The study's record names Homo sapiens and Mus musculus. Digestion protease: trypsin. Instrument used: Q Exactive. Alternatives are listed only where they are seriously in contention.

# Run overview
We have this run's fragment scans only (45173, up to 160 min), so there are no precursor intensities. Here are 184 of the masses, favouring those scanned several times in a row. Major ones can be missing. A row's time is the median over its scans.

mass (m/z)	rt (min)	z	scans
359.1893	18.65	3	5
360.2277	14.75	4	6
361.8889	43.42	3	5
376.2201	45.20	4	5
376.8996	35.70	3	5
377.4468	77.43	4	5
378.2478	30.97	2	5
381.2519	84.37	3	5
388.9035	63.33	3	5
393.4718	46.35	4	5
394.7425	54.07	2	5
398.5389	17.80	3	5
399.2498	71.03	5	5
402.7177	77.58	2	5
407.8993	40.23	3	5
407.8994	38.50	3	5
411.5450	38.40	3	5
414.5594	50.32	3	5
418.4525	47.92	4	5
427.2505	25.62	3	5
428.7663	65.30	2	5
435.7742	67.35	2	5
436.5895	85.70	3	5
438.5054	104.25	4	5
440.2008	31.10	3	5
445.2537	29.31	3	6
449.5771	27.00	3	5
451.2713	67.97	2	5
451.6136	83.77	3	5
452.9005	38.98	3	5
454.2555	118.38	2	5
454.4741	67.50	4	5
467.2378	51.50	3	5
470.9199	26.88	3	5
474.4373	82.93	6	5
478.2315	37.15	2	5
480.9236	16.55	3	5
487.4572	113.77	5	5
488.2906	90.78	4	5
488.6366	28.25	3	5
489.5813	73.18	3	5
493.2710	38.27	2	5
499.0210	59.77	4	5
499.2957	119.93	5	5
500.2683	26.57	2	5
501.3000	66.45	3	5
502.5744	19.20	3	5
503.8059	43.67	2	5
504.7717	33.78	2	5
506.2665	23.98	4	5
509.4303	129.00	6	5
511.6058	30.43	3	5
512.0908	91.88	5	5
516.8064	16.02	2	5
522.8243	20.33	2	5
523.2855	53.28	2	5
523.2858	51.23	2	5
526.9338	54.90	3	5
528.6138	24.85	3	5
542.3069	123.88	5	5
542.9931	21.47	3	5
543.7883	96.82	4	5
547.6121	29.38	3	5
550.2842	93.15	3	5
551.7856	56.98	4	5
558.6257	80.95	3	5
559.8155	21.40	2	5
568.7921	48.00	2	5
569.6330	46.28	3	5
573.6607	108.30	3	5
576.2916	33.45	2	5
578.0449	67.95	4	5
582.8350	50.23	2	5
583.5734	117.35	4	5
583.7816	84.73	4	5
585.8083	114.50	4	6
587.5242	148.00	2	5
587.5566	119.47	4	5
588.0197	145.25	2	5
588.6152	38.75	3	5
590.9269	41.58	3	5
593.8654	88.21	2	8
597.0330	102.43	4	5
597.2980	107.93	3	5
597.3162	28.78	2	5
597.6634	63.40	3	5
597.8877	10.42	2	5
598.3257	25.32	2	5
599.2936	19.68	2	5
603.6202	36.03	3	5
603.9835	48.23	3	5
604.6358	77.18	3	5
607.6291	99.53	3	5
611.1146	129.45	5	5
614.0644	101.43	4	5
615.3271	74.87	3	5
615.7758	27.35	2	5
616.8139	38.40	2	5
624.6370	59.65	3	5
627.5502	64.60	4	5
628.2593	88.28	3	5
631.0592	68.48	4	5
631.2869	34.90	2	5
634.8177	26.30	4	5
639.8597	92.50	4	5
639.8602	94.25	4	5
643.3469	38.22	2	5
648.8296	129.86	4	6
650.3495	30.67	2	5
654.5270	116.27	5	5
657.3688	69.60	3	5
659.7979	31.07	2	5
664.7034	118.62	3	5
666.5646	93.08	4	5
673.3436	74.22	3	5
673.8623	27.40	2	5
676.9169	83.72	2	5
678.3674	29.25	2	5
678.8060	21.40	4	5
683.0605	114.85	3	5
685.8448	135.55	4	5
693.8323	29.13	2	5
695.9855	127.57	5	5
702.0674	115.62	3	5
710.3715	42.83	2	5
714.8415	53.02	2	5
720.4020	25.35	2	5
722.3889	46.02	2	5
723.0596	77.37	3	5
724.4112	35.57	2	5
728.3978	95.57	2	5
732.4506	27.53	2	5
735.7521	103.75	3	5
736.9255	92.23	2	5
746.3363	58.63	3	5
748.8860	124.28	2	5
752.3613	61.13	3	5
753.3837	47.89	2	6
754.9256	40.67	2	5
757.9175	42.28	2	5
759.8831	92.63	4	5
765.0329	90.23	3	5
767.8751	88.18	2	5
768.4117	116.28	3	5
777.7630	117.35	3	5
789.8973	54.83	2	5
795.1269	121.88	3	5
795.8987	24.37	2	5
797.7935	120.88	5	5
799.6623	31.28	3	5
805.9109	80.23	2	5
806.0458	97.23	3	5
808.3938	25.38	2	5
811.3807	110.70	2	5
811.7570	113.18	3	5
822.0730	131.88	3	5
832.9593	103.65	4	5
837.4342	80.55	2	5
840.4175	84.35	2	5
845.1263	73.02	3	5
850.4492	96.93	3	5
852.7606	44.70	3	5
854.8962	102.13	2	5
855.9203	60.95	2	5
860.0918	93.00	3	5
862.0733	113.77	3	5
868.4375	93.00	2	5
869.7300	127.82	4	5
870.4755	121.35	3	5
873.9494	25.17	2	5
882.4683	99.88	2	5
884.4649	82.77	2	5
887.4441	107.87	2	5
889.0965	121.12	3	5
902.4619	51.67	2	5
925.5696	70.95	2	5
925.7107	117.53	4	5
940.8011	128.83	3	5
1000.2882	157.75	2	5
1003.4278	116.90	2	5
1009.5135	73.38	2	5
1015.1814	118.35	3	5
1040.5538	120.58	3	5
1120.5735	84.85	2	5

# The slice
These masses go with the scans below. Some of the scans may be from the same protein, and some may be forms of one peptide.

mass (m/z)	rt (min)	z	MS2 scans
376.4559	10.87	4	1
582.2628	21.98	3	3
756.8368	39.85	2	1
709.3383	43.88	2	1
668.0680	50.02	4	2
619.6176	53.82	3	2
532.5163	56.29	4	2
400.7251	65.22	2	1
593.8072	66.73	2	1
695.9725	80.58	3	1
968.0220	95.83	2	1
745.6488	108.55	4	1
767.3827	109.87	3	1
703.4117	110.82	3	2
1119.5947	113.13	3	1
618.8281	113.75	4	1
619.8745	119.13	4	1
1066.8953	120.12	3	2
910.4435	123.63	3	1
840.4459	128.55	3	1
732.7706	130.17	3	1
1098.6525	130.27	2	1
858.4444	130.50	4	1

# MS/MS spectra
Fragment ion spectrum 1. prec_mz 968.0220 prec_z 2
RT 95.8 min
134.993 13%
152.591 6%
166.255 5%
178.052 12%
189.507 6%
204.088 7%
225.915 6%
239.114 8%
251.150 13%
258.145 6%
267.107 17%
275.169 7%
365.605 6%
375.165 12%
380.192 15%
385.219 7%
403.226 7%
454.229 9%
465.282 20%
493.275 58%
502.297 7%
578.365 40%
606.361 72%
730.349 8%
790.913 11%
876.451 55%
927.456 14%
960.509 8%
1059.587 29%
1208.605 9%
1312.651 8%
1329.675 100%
Sequences that fit:
#1 LLEHLPQEVPYNVQQK 90%
Protein: GTPase Era, mitochondrial (ERAL1, O75616)
Explained peaks: 1329.68 y11, 606.36 b5, 493.28 b4, 876.45 y7, 578.37 a5, 1059.59 b9, 465.28 a4, 267.11 internal EH, 380.19 internal LEH, 251.15 internal HL, 375.17 internal PYN, 454.23 internal PQEV, 960.51 b8, 730.35 internal PYNVQQ, 239.11 internal EH-CO, 1312.65 y11-NH3, 385.22 y3-H2O, 502.30 y4, 275.17 y2, 403.23 y3, 258.15 y2-NH3

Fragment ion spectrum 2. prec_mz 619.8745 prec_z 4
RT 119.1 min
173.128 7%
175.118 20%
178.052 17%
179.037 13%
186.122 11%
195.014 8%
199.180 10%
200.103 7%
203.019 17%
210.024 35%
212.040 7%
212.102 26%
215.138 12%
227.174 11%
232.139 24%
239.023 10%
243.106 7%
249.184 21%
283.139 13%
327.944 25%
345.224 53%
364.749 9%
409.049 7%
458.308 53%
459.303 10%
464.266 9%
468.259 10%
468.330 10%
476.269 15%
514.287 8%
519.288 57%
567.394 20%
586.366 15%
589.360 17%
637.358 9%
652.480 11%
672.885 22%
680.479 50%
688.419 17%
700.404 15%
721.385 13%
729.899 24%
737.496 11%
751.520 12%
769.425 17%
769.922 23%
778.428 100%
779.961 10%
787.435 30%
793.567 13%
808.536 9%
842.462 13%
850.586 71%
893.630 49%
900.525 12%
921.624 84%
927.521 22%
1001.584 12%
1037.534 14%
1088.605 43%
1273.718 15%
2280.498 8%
Sequences that fit:
#1 VLRVVLLGAPNAGKSTLSNQLLGR 99%
Protein: GTPase Era, mitochondrial (ERAL1, O75616)
Explained peaks: 778.43 y15 2+, 921.62 b9, 850.59 b8, 519.29 y15 3+, 458.31 y4, 345.22 y3, 680.48 b6, 893.63 a9, 1088.61 y10, 787.44 y7, 212.10 internal PN, 232.14 y2, 729.90 y14 2+, 769.92 y15-NH3 2+, 672.89 y13 2+, 567.39 b5, 175.12 y1, 769.43 y7-H2O, 700.40 y6, 586.37 y5, 1273.72 y12, 842.46 y17 2+, 793.57 b7, 721.39 y14-NH3 2+, 283.14 internal APN, 900.53 y8, 215.14 internal TL, 1001.58 y9, 227.17 internal LL, 186.12 internal GK, 468.26 internal PNAGK, 199.18 internal LL-CO, 468.33 b4, 637.36 y12 2+, 243.11 internal NQ

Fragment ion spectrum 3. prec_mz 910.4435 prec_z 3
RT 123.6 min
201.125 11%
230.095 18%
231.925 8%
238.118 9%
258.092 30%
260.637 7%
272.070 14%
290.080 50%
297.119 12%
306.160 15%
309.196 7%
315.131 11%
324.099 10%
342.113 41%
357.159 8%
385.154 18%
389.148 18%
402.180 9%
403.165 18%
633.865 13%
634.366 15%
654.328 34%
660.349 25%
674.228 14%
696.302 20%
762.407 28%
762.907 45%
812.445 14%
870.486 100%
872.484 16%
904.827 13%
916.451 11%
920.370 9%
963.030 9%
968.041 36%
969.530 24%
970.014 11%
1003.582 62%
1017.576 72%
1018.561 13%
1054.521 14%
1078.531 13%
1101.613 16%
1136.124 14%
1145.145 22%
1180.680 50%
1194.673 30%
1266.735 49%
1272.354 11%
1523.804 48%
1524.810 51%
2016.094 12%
Sequences that fit: none found

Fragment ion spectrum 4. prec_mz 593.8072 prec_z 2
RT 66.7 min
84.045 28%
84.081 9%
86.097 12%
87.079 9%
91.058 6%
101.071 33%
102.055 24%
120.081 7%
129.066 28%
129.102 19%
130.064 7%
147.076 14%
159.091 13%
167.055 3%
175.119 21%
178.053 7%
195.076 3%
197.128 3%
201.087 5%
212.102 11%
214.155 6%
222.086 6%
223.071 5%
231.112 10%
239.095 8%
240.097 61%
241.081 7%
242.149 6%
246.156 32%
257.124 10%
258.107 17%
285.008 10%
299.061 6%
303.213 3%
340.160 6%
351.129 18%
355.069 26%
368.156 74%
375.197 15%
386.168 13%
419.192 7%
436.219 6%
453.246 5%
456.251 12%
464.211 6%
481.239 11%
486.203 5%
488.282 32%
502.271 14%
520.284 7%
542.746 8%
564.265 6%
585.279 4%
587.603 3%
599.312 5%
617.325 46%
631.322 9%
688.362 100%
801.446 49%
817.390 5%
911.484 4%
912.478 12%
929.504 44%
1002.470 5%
Sequences that fit:
#1 EQQLAEIEAR 99%
Protein: BOS complex subunit NOMO1 (NOMO1, Q15155) (or a close relative)
Explained peaks: 688.36 y6, 368.16 b3-H2O, 240.10 b2-H2O, 801.45 y7, 617.33 y5, 929.50 y8, 101.07 immonium Q, 246.16 y2, 488.28 y4, 84.05 immonium E-H2O, 102.06 a1, 175.12 y1, 258.11 b2, 375.20 y3, 386.17 b3, 912.48 y8-NH3, 86.10 immonium L/I, 456.25 y8-H2O 2+, 481.24 b4-H2O, 257.12 internal QQ, 520.28 y9-H2O 2+, 241.08 b2-NH3, 214.16 internal QL-CO, 242.15 internal QL, 599.31 y5-H2O, 201.09 internal AE

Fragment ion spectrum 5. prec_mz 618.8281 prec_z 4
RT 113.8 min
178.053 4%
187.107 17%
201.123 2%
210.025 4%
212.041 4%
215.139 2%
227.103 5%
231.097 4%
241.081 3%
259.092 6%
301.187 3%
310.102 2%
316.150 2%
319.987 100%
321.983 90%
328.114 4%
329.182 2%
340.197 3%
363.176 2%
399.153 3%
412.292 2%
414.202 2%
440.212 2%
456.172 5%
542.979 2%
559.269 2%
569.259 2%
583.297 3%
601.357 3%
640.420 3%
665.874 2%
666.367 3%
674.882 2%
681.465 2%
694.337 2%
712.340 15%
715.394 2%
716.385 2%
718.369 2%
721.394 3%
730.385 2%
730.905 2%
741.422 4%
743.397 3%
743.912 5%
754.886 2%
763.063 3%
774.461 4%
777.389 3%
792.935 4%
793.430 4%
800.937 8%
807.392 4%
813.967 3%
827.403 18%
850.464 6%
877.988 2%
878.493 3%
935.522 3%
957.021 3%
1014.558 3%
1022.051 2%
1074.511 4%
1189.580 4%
Sequences that fit:
#1 SVEESAGLVGLKLPHQPGGKGWEP 90%
Protein: Protein FMC1 homolog (FMC1, Q96HJ9)
Explained peaks: 827.40 y8, 187.11 b2, 712.34 y7-H2O, 800.94 y15 2+, 850.46 y16 2+, 227.10 y2-H2O, 1074.51 y10-H2O, 1189.58 y11, 340.20 internal PGGK, 743.40 b22 3+, 583.30 internal PGGKGW, 935.52 y18 2+, 1014.56 y20 2+, 414.20 y8 2+, 412.29 internal GLKL, 363.18 internal PHQ, 316.15 b3, 329.18 internal SAGL

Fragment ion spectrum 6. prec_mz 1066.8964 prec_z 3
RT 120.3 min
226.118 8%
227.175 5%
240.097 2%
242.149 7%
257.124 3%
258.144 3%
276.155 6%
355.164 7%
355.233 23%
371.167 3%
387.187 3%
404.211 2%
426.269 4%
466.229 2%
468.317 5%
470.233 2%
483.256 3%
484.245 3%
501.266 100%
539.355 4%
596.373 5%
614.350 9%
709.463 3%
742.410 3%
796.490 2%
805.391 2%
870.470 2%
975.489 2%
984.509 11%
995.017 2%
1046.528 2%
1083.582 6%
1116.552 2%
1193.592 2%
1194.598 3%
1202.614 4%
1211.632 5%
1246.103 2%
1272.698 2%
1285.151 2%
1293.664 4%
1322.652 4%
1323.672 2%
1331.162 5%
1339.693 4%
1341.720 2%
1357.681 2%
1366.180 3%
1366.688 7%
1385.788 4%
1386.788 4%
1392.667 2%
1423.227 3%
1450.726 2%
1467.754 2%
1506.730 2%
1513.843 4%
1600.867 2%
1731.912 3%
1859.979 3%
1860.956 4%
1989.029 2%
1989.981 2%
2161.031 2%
Sequences that fit:
#1 LLQIAGISPHGNALGASMQQQVNQQIPQEK 99%
Protein: ATP-dependent clpX-like chaperone, mitochondrial (CLPX, O76031)
Explained peaks: 501.27 y4, 355.23 b3, 984.51 y8, 614.35 y5, 226.12 internal PQ, 1366.69 y26 2+ 13C, 242.15 internal LQ, 1083.58 y9, 276.16 y2, 596.37 b6, 227.18 b2, 1211.63 y10, 468.32 b4, 539.36 b5, 1513.84 b16, 1322.65 y11-NH3, 1386.79 b14 13C, 1339.69 y11, 1385.79 b14, 426.27 internal LQIA, 484.25 y4-NH3, 257.12 internal QQ, 1859.98 b19, 258.14 y2-H2O, 371.17 internal NQQ, 709.46 b7, 387.19 y3-NH3, 1194.60 y10-NH3, 742.41 y6, 1731.91 b18, 1366.18 y26 2+, 483.26 y4-H2O, 870.47 y7, 470.23 internal QQVN, 1450.73 y12-NH3, 1193.59 y22-NH3 2+, 1600.87 b17, 1272.70 b13, 1467.75 y12, 1357.68 y26-NH3 2+, 404.21 y3, 796.49 b8

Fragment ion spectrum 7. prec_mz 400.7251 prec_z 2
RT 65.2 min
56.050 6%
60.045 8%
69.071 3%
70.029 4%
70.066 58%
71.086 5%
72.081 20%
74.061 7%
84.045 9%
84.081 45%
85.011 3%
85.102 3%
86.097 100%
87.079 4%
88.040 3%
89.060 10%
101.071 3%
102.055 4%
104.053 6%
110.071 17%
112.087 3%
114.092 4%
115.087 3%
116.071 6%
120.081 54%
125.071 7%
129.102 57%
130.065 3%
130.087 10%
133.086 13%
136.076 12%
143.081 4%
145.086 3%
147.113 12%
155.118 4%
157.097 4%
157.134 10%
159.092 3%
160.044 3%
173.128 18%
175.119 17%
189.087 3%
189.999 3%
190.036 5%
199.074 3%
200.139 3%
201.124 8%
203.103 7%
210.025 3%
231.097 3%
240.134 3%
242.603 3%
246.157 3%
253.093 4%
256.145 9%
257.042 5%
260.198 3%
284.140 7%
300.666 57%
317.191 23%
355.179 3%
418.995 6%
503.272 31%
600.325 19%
Sequences that fit:
#1 LSPWAAR 95%
Protein: Centrosomal protein of 128 kDa (CEP128, Q6ZU80) (or a close relative)
Explained peaks: 86.10 immonium L/I, 70.07 immonium P, 300.67 y5 2+, 503.27 y4, 317.19 y3, 600.33 y5, 173.13 a2, 175.12 y1, 256.15 internal PW-CO, 201.12 b2, 60.05 immonium S, 284.14 internal PW, 143.08 internal AA, 355.18 internal PWA, 112.09 immonium R-NH3, 246.16 y2, 159.09 immonium W, 115.09 internal AA-CO

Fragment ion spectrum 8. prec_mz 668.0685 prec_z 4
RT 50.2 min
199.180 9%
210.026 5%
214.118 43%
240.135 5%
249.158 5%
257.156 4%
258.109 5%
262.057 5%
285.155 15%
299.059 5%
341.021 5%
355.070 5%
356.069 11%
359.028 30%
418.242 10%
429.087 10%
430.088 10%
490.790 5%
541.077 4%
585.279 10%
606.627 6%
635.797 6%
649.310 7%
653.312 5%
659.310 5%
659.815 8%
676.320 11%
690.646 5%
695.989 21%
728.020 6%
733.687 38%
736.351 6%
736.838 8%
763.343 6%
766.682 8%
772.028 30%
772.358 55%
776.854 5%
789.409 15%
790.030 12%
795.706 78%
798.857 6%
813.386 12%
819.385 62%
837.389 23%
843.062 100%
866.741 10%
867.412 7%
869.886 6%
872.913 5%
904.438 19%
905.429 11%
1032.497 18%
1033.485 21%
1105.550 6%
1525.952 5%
Sequences that fit:
#1 AAAAADLANRSGESNTHQDIEEKDR 99%
Protein: ATP-dependent clpX-like chaperone, mitochondrial (CLPX, O76031)
Explained peaks: 843.06 y23 3+, 795.71 y21 3+, 819.39 b17 2+, 772.36 y20 3+ 13C, 214.12 b3, 733.69 y19 3+, 772.03 y20 3+, 695.99 y18 3+, 904.44 y7, 1032.50 y8, 285.16 b4, 789.41 y6, 676.32 y5, 866.74 y24 3+, 585.28 y9 2+, 418.24 y3, 736.35 y12 2+, 635.80 y10 2+, 258.11 internal AAD

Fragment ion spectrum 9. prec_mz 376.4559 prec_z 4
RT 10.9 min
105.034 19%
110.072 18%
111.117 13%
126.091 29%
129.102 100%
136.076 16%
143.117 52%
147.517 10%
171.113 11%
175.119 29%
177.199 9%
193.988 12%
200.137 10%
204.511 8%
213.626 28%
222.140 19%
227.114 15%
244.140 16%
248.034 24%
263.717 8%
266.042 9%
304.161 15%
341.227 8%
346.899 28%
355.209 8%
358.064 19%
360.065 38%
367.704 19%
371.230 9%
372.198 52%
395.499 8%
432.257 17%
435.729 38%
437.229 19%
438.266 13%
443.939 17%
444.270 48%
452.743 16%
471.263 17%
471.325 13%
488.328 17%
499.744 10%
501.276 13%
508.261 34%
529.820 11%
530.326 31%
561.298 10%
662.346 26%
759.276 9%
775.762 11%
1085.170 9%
Sequences that fit:
#1 SRQVQNKTEKER 99%
Protein: Nuclear pore complex protein Nup155 (NUP155, O75694)
Explained peaks: 372.20 b3, 508.26 y8-NH3 2+, 175.12 y1, 662.35 y5, 432.26 y3, 471.26 b4, 452.74 y7 2+, 244.14 b2, 227.11 b2-NH3, 304.16 y2, 561.30 y4

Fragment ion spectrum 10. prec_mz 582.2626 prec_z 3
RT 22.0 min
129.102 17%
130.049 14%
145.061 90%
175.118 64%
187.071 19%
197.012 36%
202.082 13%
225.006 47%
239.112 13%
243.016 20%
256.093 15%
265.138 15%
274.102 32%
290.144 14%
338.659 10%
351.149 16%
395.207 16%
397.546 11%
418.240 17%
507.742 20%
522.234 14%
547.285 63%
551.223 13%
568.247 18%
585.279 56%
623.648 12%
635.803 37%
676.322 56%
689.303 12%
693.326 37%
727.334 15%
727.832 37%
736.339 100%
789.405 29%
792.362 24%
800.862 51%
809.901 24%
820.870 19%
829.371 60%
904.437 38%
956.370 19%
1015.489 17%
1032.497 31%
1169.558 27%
Compared with scan 8, this peptide measures about 924.48 Da lighter. The peaks in common include that scan's y3, y5, y6, y7, y8, y9 2+, y10 2+ and y12 2+.
Sequences that fit:
#1 SGESNTHQDIEEKDR 99%
Protein: ATP-dependent clpX-like chaperone, mitochondrial (CLPX, O76031)
Explained peaks: 736.34 y12 2+, 145.06 b2, 175.12 y1, 547.29 y4, 829.37 y14 2+, 676.32 y5, 585.28 y9 2+, 800.86 y13 2+, 904.44 y7, 727.83 y12-NH3 2+, 635.80 y10 2+, 274.10 b3, 1032.50 y8, 789.41 y6, 1169.56 y9, 507.74 y8-H2O 2+, 820.87 y14-NH3 2+, 956.37 b9, 187.07 internal GE, 418.24 y3, 395.21 y6 2+, 256.09 b3-H2O, 727.33 y12-H2O 2+, 265.14 y4-H2O 2+, 290.14 y2, 239.11 internal TH, 202.08 internal SN

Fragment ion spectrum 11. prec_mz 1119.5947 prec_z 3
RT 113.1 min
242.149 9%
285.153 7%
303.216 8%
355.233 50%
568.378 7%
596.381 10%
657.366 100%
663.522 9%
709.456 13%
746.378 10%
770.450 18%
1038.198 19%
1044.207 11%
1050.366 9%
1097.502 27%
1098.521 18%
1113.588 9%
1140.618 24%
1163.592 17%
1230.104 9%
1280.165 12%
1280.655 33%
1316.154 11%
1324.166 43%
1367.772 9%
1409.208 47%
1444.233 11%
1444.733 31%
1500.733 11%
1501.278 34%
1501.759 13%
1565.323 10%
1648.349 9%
Sequences that fit:
#1 LLQIAGISPHGN[Deamidated]ALGASMQQQVNQQIPQEKR via the M+1 peak 40%
#2 LLQIAGISPHGNALGASMQQ[Deamidated]QVNQQIPQEKR via the M+1 peak 15%
#3 LLQIAGISPHGNALGASMQ[Deamidated]QQVNQQIPQEKR via the M+1 peak 15%
#4 LLQIAGISPHGNALGASMQQQ[Deamidated]VNQQIPQEKR via the M+1 peak 15%
#5 another sequence or form 15%
Protein: ATP-dependent clpX-like chaperone, mitochondrial (CLPX, O76031)
Explained peaks (first sequence): 657.37 y5, 355.23 b3, 1409.21 y26 2+, 1324.17 y24 2+, 1501.28 y28 2+, 1280.66 y23 2+, 1444.73 y27 2+, 1140.62 y9, 770.45 y6, 1163.59 y21 2+, 709.46 b7, 1565.32 y29 2+, 596.38 b6, 1367.77 y11, 242.15 internal LQ, 1113.59 precursor-NH3 3+, 303.22 y2

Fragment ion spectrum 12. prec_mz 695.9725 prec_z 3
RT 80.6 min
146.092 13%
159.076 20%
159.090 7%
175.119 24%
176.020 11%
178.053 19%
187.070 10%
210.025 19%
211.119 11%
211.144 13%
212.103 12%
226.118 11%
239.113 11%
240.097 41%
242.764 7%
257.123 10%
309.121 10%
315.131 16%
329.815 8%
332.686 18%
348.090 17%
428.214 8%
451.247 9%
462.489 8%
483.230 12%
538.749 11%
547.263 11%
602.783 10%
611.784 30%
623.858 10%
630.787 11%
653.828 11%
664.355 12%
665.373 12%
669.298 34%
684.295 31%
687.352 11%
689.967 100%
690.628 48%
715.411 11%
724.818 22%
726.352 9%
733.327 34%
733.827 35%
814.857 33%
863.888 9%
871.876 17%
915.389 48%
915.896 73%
Sequences that fit:
#1 QQSNYQDEQGEDWRFR 99%
Protein: Centrosomal protein of 128 kDa (CEP128, Q6ZU80)
Explained peaks: 689.97 precursor-H2O 3+, 915.90 y14 2+ 13C, 915.39 y14 2+, 240.10 b2-NH3, 733.83 y11 2+ 13C, 733.33 y11 2+, 669.30 y10 2+, 814.86 y12 2+, 611.78 y9 2+, 175.12 y1, 724.82 y11-NH3 2+, 159.08 internal GE-CO, 332.69 y4 2+, 871.88 y13 2+, 315.13 internal EQG, 483.23 y7 2+, 664.36 y4, 538.75 y8-NH3 2+, 547.26 y8 2+, 239.11 b2-H2O, 602.78 y9-H2O 2+, 187.07 internal GE, 257.12 b2, 159.09 immonium W

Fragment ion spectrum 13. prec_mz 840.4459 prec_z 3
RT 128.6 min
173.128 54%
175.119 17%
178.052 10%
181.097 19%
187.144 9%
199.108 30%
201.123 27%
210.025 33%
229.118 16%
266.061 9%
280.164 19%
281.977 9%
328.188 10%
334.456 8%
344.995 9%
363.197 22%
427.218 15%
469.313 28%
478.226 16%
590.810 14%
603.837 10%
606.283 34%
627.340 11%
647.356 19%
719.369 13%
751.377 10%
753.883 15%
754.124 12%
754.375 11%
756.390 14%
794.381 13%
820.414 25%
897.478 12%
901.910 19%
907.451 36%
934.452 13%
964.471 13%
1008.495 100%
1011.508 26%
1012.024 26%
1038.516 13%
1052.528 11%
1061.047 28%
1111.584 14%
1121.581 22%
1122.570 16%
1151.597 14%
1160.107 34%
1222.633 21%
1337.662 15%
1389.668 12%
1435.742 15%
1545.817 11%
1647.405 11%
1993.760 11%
Sequences that fit:
#1 SLPTVEVTEKVNTITSTLQDTSR 99%
Protein: Centrosomal protein of 128 kDa (CEP128, Q6ZU80)
Explained peaks: 1008.50 y9, 173.13 a2, 907.45 y8, 606.28 y5, 1160.11 y21 2+, 199.11 internal PT, 1061.05 y19 2+, 201.12 b2, 1011.51 y18 2+, 820.41 y7, 1121.58 y10, 363.20 y3, 1222.63 y11, 181.10 internal PT-H2O, 280.16 b3-H2O, 175.12 y1, 229.12 internal VE, 478.23 y4, 427.22 internal PTVE, 1435.74 y13, 1111.58 y20 2+, 1151.60 y21-NH3 2+, 719.37 y6, 897.48 y16 2+, 1545.82 y14-H2O, 1052.53 y19-NH3 2+, 627.34 b6, 328.19 internal VEV

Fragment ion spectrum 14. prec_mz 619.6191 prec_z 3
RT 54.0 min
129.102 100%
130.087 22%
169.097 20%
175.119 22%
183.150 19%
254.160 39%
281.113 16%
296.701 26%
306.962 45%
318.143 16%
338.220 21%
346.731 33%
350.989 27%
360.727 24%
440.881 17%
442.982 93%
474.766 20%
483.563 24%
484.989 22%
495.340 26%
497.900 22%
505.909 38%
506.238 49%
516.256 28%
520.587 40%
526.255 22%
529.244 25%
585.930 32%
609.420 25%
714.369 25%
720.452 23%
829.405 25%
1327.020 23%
Sequences that fit: unidentified

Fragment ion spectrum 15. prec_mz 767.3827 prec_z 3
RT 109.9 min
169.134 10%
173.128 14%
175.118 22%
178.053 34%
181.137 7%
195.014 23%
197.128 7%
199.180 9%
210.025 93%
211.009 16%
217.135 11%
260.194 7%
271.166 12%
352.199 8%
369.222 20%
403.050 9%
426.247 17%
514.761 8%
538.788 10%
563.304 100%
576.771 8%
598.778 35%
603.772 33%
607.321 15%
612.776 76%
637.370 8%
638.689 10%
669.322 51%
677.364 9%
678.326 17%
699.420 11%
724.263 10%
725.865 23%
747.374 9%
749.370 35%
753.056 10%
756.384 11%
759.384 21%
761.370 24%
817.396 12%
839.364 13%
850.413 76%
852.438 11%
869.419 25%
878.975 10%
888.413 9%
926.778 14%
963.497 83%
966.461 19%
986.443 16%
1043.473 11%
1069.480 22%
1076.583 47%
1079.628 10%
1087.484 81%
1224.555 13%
Sequences that fit:
#1 C[Pyro-carbamidomethyl]EDRPVVFTHLLTADHGPPR 70%
#2 another sequence or form 30%
Protein: UPF0598 protein C8orf82 (C8orf82, Q6P1X6), if the peptide is right
Explained peaks: 563.30 y5, 963.50 y9, 1087.48 b9, 850.41 y8, 612.78 b10 2+, 669.32 b11 2+, 1076.58 y10, 749.37 y7, 603.77 b10-H2O 2+, 869.42 b15 2+, 761.37 precursor-H2O 3+, 725.87 b12 2+, 1069.48 b9-H2O, 175.12 y1, 369.22 y3, 966.46 b17 2+, 678.33 y6, 426.25 y4, 986.44 b8, 607.32 y11 2+, 1224.56 b10, 839.36 b7, 878.98 y16 2+, 538.79 y10 2+, 169.13 internal PV-CO, 352.20 y3-NH3, 197.13 internal PV

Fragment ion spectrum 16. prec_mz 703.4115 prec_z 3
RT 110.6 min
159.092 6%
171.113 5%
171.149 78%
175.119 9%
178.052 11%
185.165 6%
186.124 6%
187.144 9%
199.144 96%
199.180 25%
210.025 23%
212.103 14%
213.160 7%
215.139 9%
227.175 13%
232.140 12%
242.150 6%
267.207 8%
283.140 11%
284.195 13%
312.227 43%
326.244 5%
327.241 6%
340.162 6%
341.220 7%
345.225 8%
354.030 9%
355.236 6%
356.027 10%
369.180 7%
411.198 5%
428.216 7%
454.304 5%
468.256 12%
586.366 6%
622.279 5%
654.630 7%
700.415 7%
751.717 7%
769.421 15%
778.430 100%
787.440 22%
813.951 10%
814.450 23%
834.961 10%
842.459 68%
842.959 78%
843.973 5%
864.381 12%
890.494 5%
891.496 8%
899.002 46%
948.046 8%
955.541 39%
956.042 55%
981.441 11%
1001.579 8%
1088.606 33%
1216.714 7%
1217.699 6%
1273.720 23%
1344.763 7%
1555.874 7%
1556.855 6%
Compared with scan 2, this peptide measures about 368.26 Da lighter. Shared peaks include scan 2's y5, y6, y7, y9, y10, y12, y15 2+ and y17 2+. Moved by the same mass: that scan's b5 to 199.14 (b2 here), b6 to 312.23 (b3 here).
Sequences that fit:
#1 VVLLGAPNAGKSTLSNQLLGR 99%
Protein: GTPase Era, mitochondrial (ERAL1, O75616)
Explained peaks: 778.43 y15 2+, 199.14 b2, 171.15 a2, 842.96 y17 2+ 13C, 842.46 y17 2+, 956.04 y19 2+ 13C, 899.00 y18 2+, 312.23 b3, 955.54 y19 2+, 1088.61 y10, 199.18 internal LL-CO, 1273.72 y12, 787.44 y7, 212.10 internal PN, 227.18 internal LL, 284.20 internal LLG, 232.14 y2, 468.26 internal PNAGK, 283.14 internal APN, 813.95 y16 2+, 187.14 internal TL-CO, 215.14 internal TL, 175.12 y1, 345.23 y3, 1001.58 y9, 1344.76 y13, 213.16 internal VL, 700.42 y6, 185.17 internal VL-CO, 586.37 y5, 340.16 internal GAPN, 186.12 internal GK, 242.15 internal QL, 355.24 internal QLL, 171.11 internal LG, 326.24 internal VLL, 890.49 y18-NH3 2+

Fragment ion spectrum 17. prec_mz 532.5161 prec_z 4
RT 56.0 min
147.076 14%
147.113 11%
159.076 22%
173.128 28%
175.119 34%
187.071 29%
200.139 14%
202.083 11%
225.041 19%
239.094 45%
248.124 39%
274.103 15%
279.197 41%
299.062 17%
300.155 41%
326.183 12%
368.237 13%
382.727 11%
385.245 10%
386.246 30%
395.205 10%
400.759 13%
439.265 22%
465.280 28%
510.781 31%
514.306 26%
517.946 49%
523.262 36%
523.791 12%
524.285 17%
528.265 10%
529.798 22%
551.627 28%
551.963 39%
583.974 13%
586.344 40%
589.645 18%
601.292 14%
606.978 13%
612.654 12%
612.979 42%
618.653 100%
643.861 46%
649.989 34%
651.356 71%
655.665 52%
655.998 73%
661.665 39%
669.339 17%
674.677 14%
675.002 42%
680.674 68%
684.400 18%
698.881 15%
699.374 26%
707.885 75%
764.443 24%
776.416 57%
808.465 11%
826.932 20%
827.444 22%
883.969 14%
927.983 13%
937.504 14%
Relative to scan 10, the neutral mass is about 382.27 Da heavier. Shared peaks include scan 10's b3 and y1. Shifted by that mass, divided by the ion's charge: that scan's y6 2+ to 586.34 (y9 2+ here), y9 2+ to 776.42 (y12 2+ here), y10 2+ to 826.93 (y13 2+ here).
Sequences that fit:
#1 SGESNTHQDIEEKDRLLR 99%
Protein: ATP-dependent clpX-like chaperone, mitochondrial (CLPX, O76031)
Explained peaks: 618.65 y15 3+, 707.89 y11 2+, 680.67 y17 3+, 776.42 y12 2+, 517.95 y12 3+, 643.86 y10 2+, 279.20 y4 2+, 586.34 y9 2+, 551.96 y13 3+ 13C, 661.67 y16 3+, 175.12 y1, 187.07 internal GE, 465.28 y7 2+, 551.63 y13 3+, 699.37 y11-NH3 2+, 159.08 internal GE-CO, 529.80 y8 2+, 826.93 y13 2+, 589.65 y14 3+, 698.88 y11-H2O 2+, 274.10 b3, 883.97 y14 2+, 400.76 y6 2+, 202.08 internal SN, 528.27 precursor-NH3 4+

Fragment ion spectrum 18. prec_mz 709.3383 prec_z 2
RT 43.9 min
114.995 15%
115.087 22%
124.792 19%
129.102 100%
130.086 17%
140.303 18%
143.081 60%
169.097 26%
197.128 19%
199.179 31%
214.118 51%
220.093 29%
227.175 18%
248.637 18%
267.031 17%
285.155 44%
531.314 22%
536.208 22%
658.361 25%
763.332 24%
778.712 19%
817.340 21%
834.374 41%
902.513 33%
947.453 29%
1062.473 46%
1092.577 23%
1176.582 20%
Sequences that fit:
#1 AAAAADLANRSGESN 99%
Protein: ATP-dependent clpX-like chaperone, mitochondrial (CLPX, O76031)
Explained peaks: 143.08 b2, 214.12 b3, 1062.47 y10, 285.16 b4, 834.37 y8, 947.45 y9, 220.09 y2, 763.33 y7, 115.09 a2, 817.34 y8-NH3

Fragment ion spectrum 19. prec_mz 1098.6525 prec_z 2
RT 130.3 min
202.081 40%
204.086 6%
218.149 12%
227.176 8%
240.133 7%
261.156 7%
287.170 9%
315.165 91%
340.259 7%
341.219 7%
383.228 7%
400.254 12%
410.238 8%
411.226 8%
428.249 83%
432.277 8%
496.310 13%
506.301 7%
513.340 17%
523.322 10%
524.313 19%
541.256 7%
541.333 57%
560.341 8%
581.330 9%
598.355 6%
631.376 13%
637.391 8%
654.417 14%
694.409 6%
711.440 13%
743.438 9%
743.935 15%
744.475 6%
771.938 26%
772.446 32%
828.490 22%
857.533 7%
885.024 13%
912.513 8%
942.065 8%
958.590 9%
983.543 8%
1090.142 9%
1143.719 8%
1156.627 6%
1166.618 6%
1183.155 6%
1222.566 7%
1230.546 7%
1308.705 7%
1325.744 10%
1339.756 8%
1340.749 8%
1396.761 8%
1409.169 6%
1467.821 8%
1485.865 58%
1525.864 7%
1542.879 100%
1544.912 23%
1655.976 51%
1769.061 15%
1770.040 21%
Sequences that fit:
#1 SNILLLGPTGSGKTLLAQTLAK 99%
Protein: ATP-dependent clpX-like chaperone, mitochondrial (CLPX, O76031)
Explained peaks: 1542.88 y16, 315.17 b3, 428.25 b4, 1485.87 y15, 541.33 b5, 1655.98 y17, 202.08 b2, 772.45 y16 2+ 13C, 771.94 y16 2+, 828.49 y17 2+, 524.31 b5-NH3, 513.34 a5, 1769.06 y18, 743.94 y15 2+ 13C, 654.42 b6, 711.44 b7, 885.02 y18 2+, 631.38 y6, 218.15 y2, 400.25 a4, 523.32 b5-H2O, 958.59 y9, 743.44 y15 2+, 287.17 a3, 1090.14 precursor-NH3 2+, 410.24 b4-H2O, 411.23 b4-NH3, 227.18 internal IL, 1340.75 b14 13C, 1339.76 b14, 560.34 y5, 432.28 y4, 637.39 b6-NH3, 1143.72 y11, 857.53 y8, 341.22 internal NIL, 1525.86 y16-NH3, 340.26 internal ILL, 694.41 b7-NH3, 744.48 y7

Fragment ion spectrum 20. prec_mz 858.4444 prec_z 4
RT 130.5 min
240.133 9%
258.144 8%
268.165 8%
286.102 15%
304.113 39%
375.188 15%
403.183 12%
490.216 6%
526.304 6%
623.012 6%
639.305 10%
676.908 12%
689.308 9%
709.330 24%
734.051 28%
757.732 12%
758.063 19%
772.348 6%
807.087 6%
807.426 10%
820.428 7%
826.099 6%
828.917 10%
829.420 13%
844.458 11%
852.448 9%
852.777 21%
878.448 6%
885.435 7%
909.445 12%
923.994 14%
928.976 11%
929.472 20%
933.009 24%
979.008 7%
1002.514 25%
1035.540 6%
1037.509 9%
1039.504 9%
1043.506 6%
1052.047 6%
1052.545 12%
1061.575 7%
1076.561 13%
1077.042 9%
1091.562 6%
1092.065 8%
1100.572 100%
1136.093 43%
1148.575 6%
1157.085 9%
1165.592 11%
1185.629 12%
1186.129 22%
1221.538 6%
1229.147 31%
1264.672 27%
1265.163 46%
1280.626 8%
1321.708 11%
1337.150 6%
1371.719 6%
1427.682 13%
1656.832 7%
Sequences that fit:
#1 TSDVSQATLASVAPVFTVTKFDKQGNVTSFER 99%
Protein: Magnesium transporter MRS2 homolog, mitochondrial (MRS2, Q9HD23)
Explained peaks: 1100.57 y19 2+, 1265.16 y23 2+ 13C, 1136.09 y20 2+, 304.11 b3, 1229.15 y22 2+, 734.05 y19 3+, 1264.67 y23 2+, 1002.51 y17 2+, 1186.13 y21 2+ 13C, 929.47 y16 2+ 13C, 758.06 y20 3+ 13C, 375.19 a4, 286.10 b3-H2O, 1427.68 y12, 829.42 y14 2+ 13C, 1052.55 y18 2+ 13C, 909.45 y8, 757.73 y20 3+, 1185.63 y21 2+, 403.18 b4, 928.98 y16 2+, 1165.59 y10, 639.31 y5, 828.92 y14 2+, 1037.51 y9, 689.31 b7, 240.13 internal ASV-H2O, 1092.07 y19-NH3 2+, 268.17 internal VAP, 258.14 internal ASV, 1280.63 y11, 1656.83 y14, 885.44 b9-H2O, 1043.51 b11-H2O, 1052.05 y18 2+, 878.45 y15 2+, 1371.72 y25 2+, 1148.58 y10-NH3, 490.22 b5, 772.35 b8-H2O, 1091.56 y19-H2O 2+

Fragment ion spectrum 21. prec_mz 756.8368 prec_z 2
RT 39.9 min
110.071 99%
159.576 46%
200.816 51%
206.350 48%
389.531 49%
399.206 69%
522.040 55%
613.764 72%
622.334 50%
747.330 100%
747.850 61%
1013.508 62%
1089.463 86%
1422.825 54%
Sequences that fit:
#1 GLDHSSSWQDHSR via the M+1 peak 85%
#2 another sequence or form 15%
Protein: Centrosomal protein of 128 kDa (CEP128, Q6ZU80)
Explained peaks: 747.33 precursor-H2O 2+, 110.07 immonium H, 1089.46 y9, 613.76 y10 2+, 399.21 y3

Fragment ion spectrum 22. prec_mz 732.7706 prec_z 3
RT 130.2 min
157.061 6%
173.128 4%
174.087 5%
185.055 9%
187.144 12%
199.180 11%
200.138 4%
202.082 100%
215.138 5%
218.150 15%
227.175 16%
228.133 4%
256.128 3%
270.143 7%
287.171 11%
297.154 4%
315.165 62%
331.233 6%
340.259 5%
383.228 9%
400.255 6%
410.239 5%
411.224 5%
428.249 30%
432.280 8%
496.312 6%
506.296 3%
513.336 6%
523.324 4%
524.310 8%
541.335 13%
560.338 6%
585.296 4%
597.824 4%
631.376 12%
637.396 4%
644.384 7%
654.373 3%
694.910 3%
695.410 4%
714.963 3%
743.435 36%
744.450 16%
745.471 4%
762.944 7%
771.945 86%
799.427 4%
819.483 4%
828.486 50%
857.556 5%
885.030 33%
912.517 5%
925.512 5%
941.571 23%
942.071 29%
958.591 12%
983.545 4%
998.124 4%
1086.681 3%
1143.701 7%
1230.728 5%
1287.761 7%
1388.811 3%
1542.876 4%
Same neutral mass as scan 19, at another charge and at about the same time. The peaks in common include that scan's y6, y9, y11, y15 2+, y16, y16 2+, y17 2+ and y18 2+.
Sequences that fit:
#1 SNILLLGPTGSGKTLLAQTLAK 99%
Protein: ATP-dependent clpX-like chaperone, mitochondrial (CLPX, O76031)
Explained peaks: 202.08 b2, 771.95 y16 2+, 315.17 b3, 828.49 y17 2+, 743.44 y15 2+, 885.03 y18 2+, 428.25 b4, 942.07 y19 2+ 13C, 941.57 y19 2+, 227.18 internal IL, 218.15 y2, 541.34 b5, 958.59 y9, 187.14 internal TL-CO, 631.38 y6, 287.17 a3, 199.18 internal IL-CO, 185.06 b2-NH3, 432.28 y4, 524.31 b5-NH3, 762.94 y16-H2O 2+, 1143.70 y11, 644.38 y13 2+, 1287.76 y13, 400.26 a4, 331.23 y3, 560.34 y5, 513.34 a5, 340.26 internal ILL, 410.24 b4-H2O, 411.22 b4-NH3, 215.14 internal TL, 174.09 a2, 1230.73 y12, 1542.88 y16, 200.14 y2-H2O, 819.48 y17-H2O 2+, 523.32 b5-H2O, 297.15 b3-H2O, 228.13 internal NI, 637.40 b6-NH3, 695.41 y14 2+ 13C, 256.13 internal GPT, 1388.81 y14, 1086.68 y10, 694.91 y14 2+

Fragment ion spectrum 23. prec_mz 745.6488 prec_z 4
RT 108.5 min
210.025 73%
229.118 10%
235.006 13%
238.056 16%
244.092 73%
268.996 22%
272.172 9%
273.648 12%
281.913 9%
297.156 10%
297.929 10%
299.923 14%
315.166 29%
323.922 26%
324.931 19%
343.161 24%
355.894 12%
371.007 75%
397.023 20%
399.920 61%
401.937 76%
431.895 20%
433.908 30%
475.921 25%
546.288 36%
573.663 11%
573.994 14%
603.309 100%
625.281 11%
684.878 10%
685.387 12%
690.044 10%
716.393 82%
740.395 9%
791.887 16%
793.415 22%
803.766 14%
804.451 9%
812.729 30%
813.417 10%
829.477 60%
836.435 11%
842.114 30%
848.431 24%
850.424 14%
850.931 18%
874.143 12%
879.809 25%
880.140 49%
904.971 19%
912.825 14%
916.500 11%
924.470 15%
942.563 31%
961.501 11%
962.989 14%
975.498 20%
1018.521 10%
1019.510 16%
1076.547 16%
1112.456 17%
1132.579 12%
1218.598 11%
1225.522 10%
Sequences that fit:
#1 GGEVLDSSHDDIKLEKSNILLLGPTGSGK 90%
Protein: ATP-dependent clpX-like chaperone, mitochondrial (CLPX, O76031)
Explained peaks: 603.31 y7, 716.39 y8, 244.09 b3, 829.48 y9, 880.14 y25 3+ 13C, 546.29 y6, 942.56 y10, 842.11 y24 3+, 315.17 a4, 879.81 y25 3+, 343.16 b4, 1112.46 b11, 1019.51 b19 2+, 803.77 y23 3+, 912.83 y26 3+, 273.65 y6 2+, 1132.58 b21 2+, 1225.52 b12, 684.88 y26 4+

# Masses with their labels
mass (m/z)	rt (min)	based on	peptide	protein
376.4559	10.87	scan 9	SRQVQNKTEKER	NUP155
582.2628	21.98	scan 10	SGESNTHQDIEEKDR	CLPX
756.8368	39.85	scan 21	GLDHSSSWQDHSR via the M+1 peak	CEP128
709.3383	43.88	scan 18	AAAAADLANRSGESN	CLPX
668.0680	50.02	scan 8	AAAAADLANRSGESNTHQDIEEKDR	CLPX
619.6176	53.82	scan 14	unlabelled	-
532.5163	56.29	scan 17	SGESNTHQDIEEKDRLLR	CLPX
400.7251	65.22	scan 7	LSPWAAR	CEP128 (or a close relative)
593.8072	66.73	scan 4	EQQLAEIEAR	NOMO1 (or a close relative)
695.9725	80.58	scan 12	QQSNYQDEQGEDWRFR	CEP128
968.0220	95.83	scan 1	LLEHLPQEVPYNVQQK	ERAL1
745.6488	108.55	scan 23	GGEVLDSSHDDIKLEKSNILLLGPTGSGK	CLPX
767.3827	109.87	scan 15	C[Pyro-carbamidomethyl]EDRPVVFTHLLTADHGPPR (uncertain)	C8orf82, if the peptide is right
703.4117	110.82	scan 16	VVLLGAPNAGKSTLSNQLLGR	ERAL1
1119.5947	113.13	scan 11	LLQIAGISPHGN[Deamidated]ALGASMQQQVNQQIPQEKR via the M+1 peak (uncertain)	CLPX
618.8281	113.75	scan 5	SVEESAGLVGLKLPHQPGGKGWEP	FMC1
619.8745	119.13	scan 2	VLRVVLLGAPNAGKSTLSNQLLGR	ERAL1
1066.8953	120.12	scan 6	LLQIAGISPHGNALGASMQQQVNQQIPQEK	CLPX
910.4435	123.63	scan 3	unlabelled	-
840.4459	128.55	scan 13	SLPTVEVTEKVNTITSTLQDTSR	CEP128
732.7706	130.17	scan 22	SNILLLGPTGSGKTLLAQTLAK	CLPX
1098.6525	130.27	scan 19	SNILLLGPTGSGKTLLAQTLAK	CLPX
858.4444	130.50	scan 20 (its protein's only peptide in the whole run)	TSDVSQATLASVAPVFTVTKFDKQGNVTSFER	MRS2 (rests on one peptide)

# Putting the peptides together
- Scans 1, 2 and 16: 3 peptides of GTPase Era, mitochondrial (ERAL1, O75616). These scans cover residues 113-136 and 356-371 of its 437 residues.
- Scans 6, 8, 10, 11, 17, 18, 19, 22 and 23: 8 peptides of ATP-dependent clpX-like chaperone, mitochondrial (CLPX, O76031). These scans cover residues 240-308 and 453-480 of its 633 residues.
- Scans 7, 12, 13 and 21: 4 peptides of Centrosomal protein of 128 kDa (CEP128, Q6ZU80). These scans cover residues 17-23, 31-53, 336-351 and 1037-1049 of its 1094 residues. 1 of the peptides could also come from a close relative.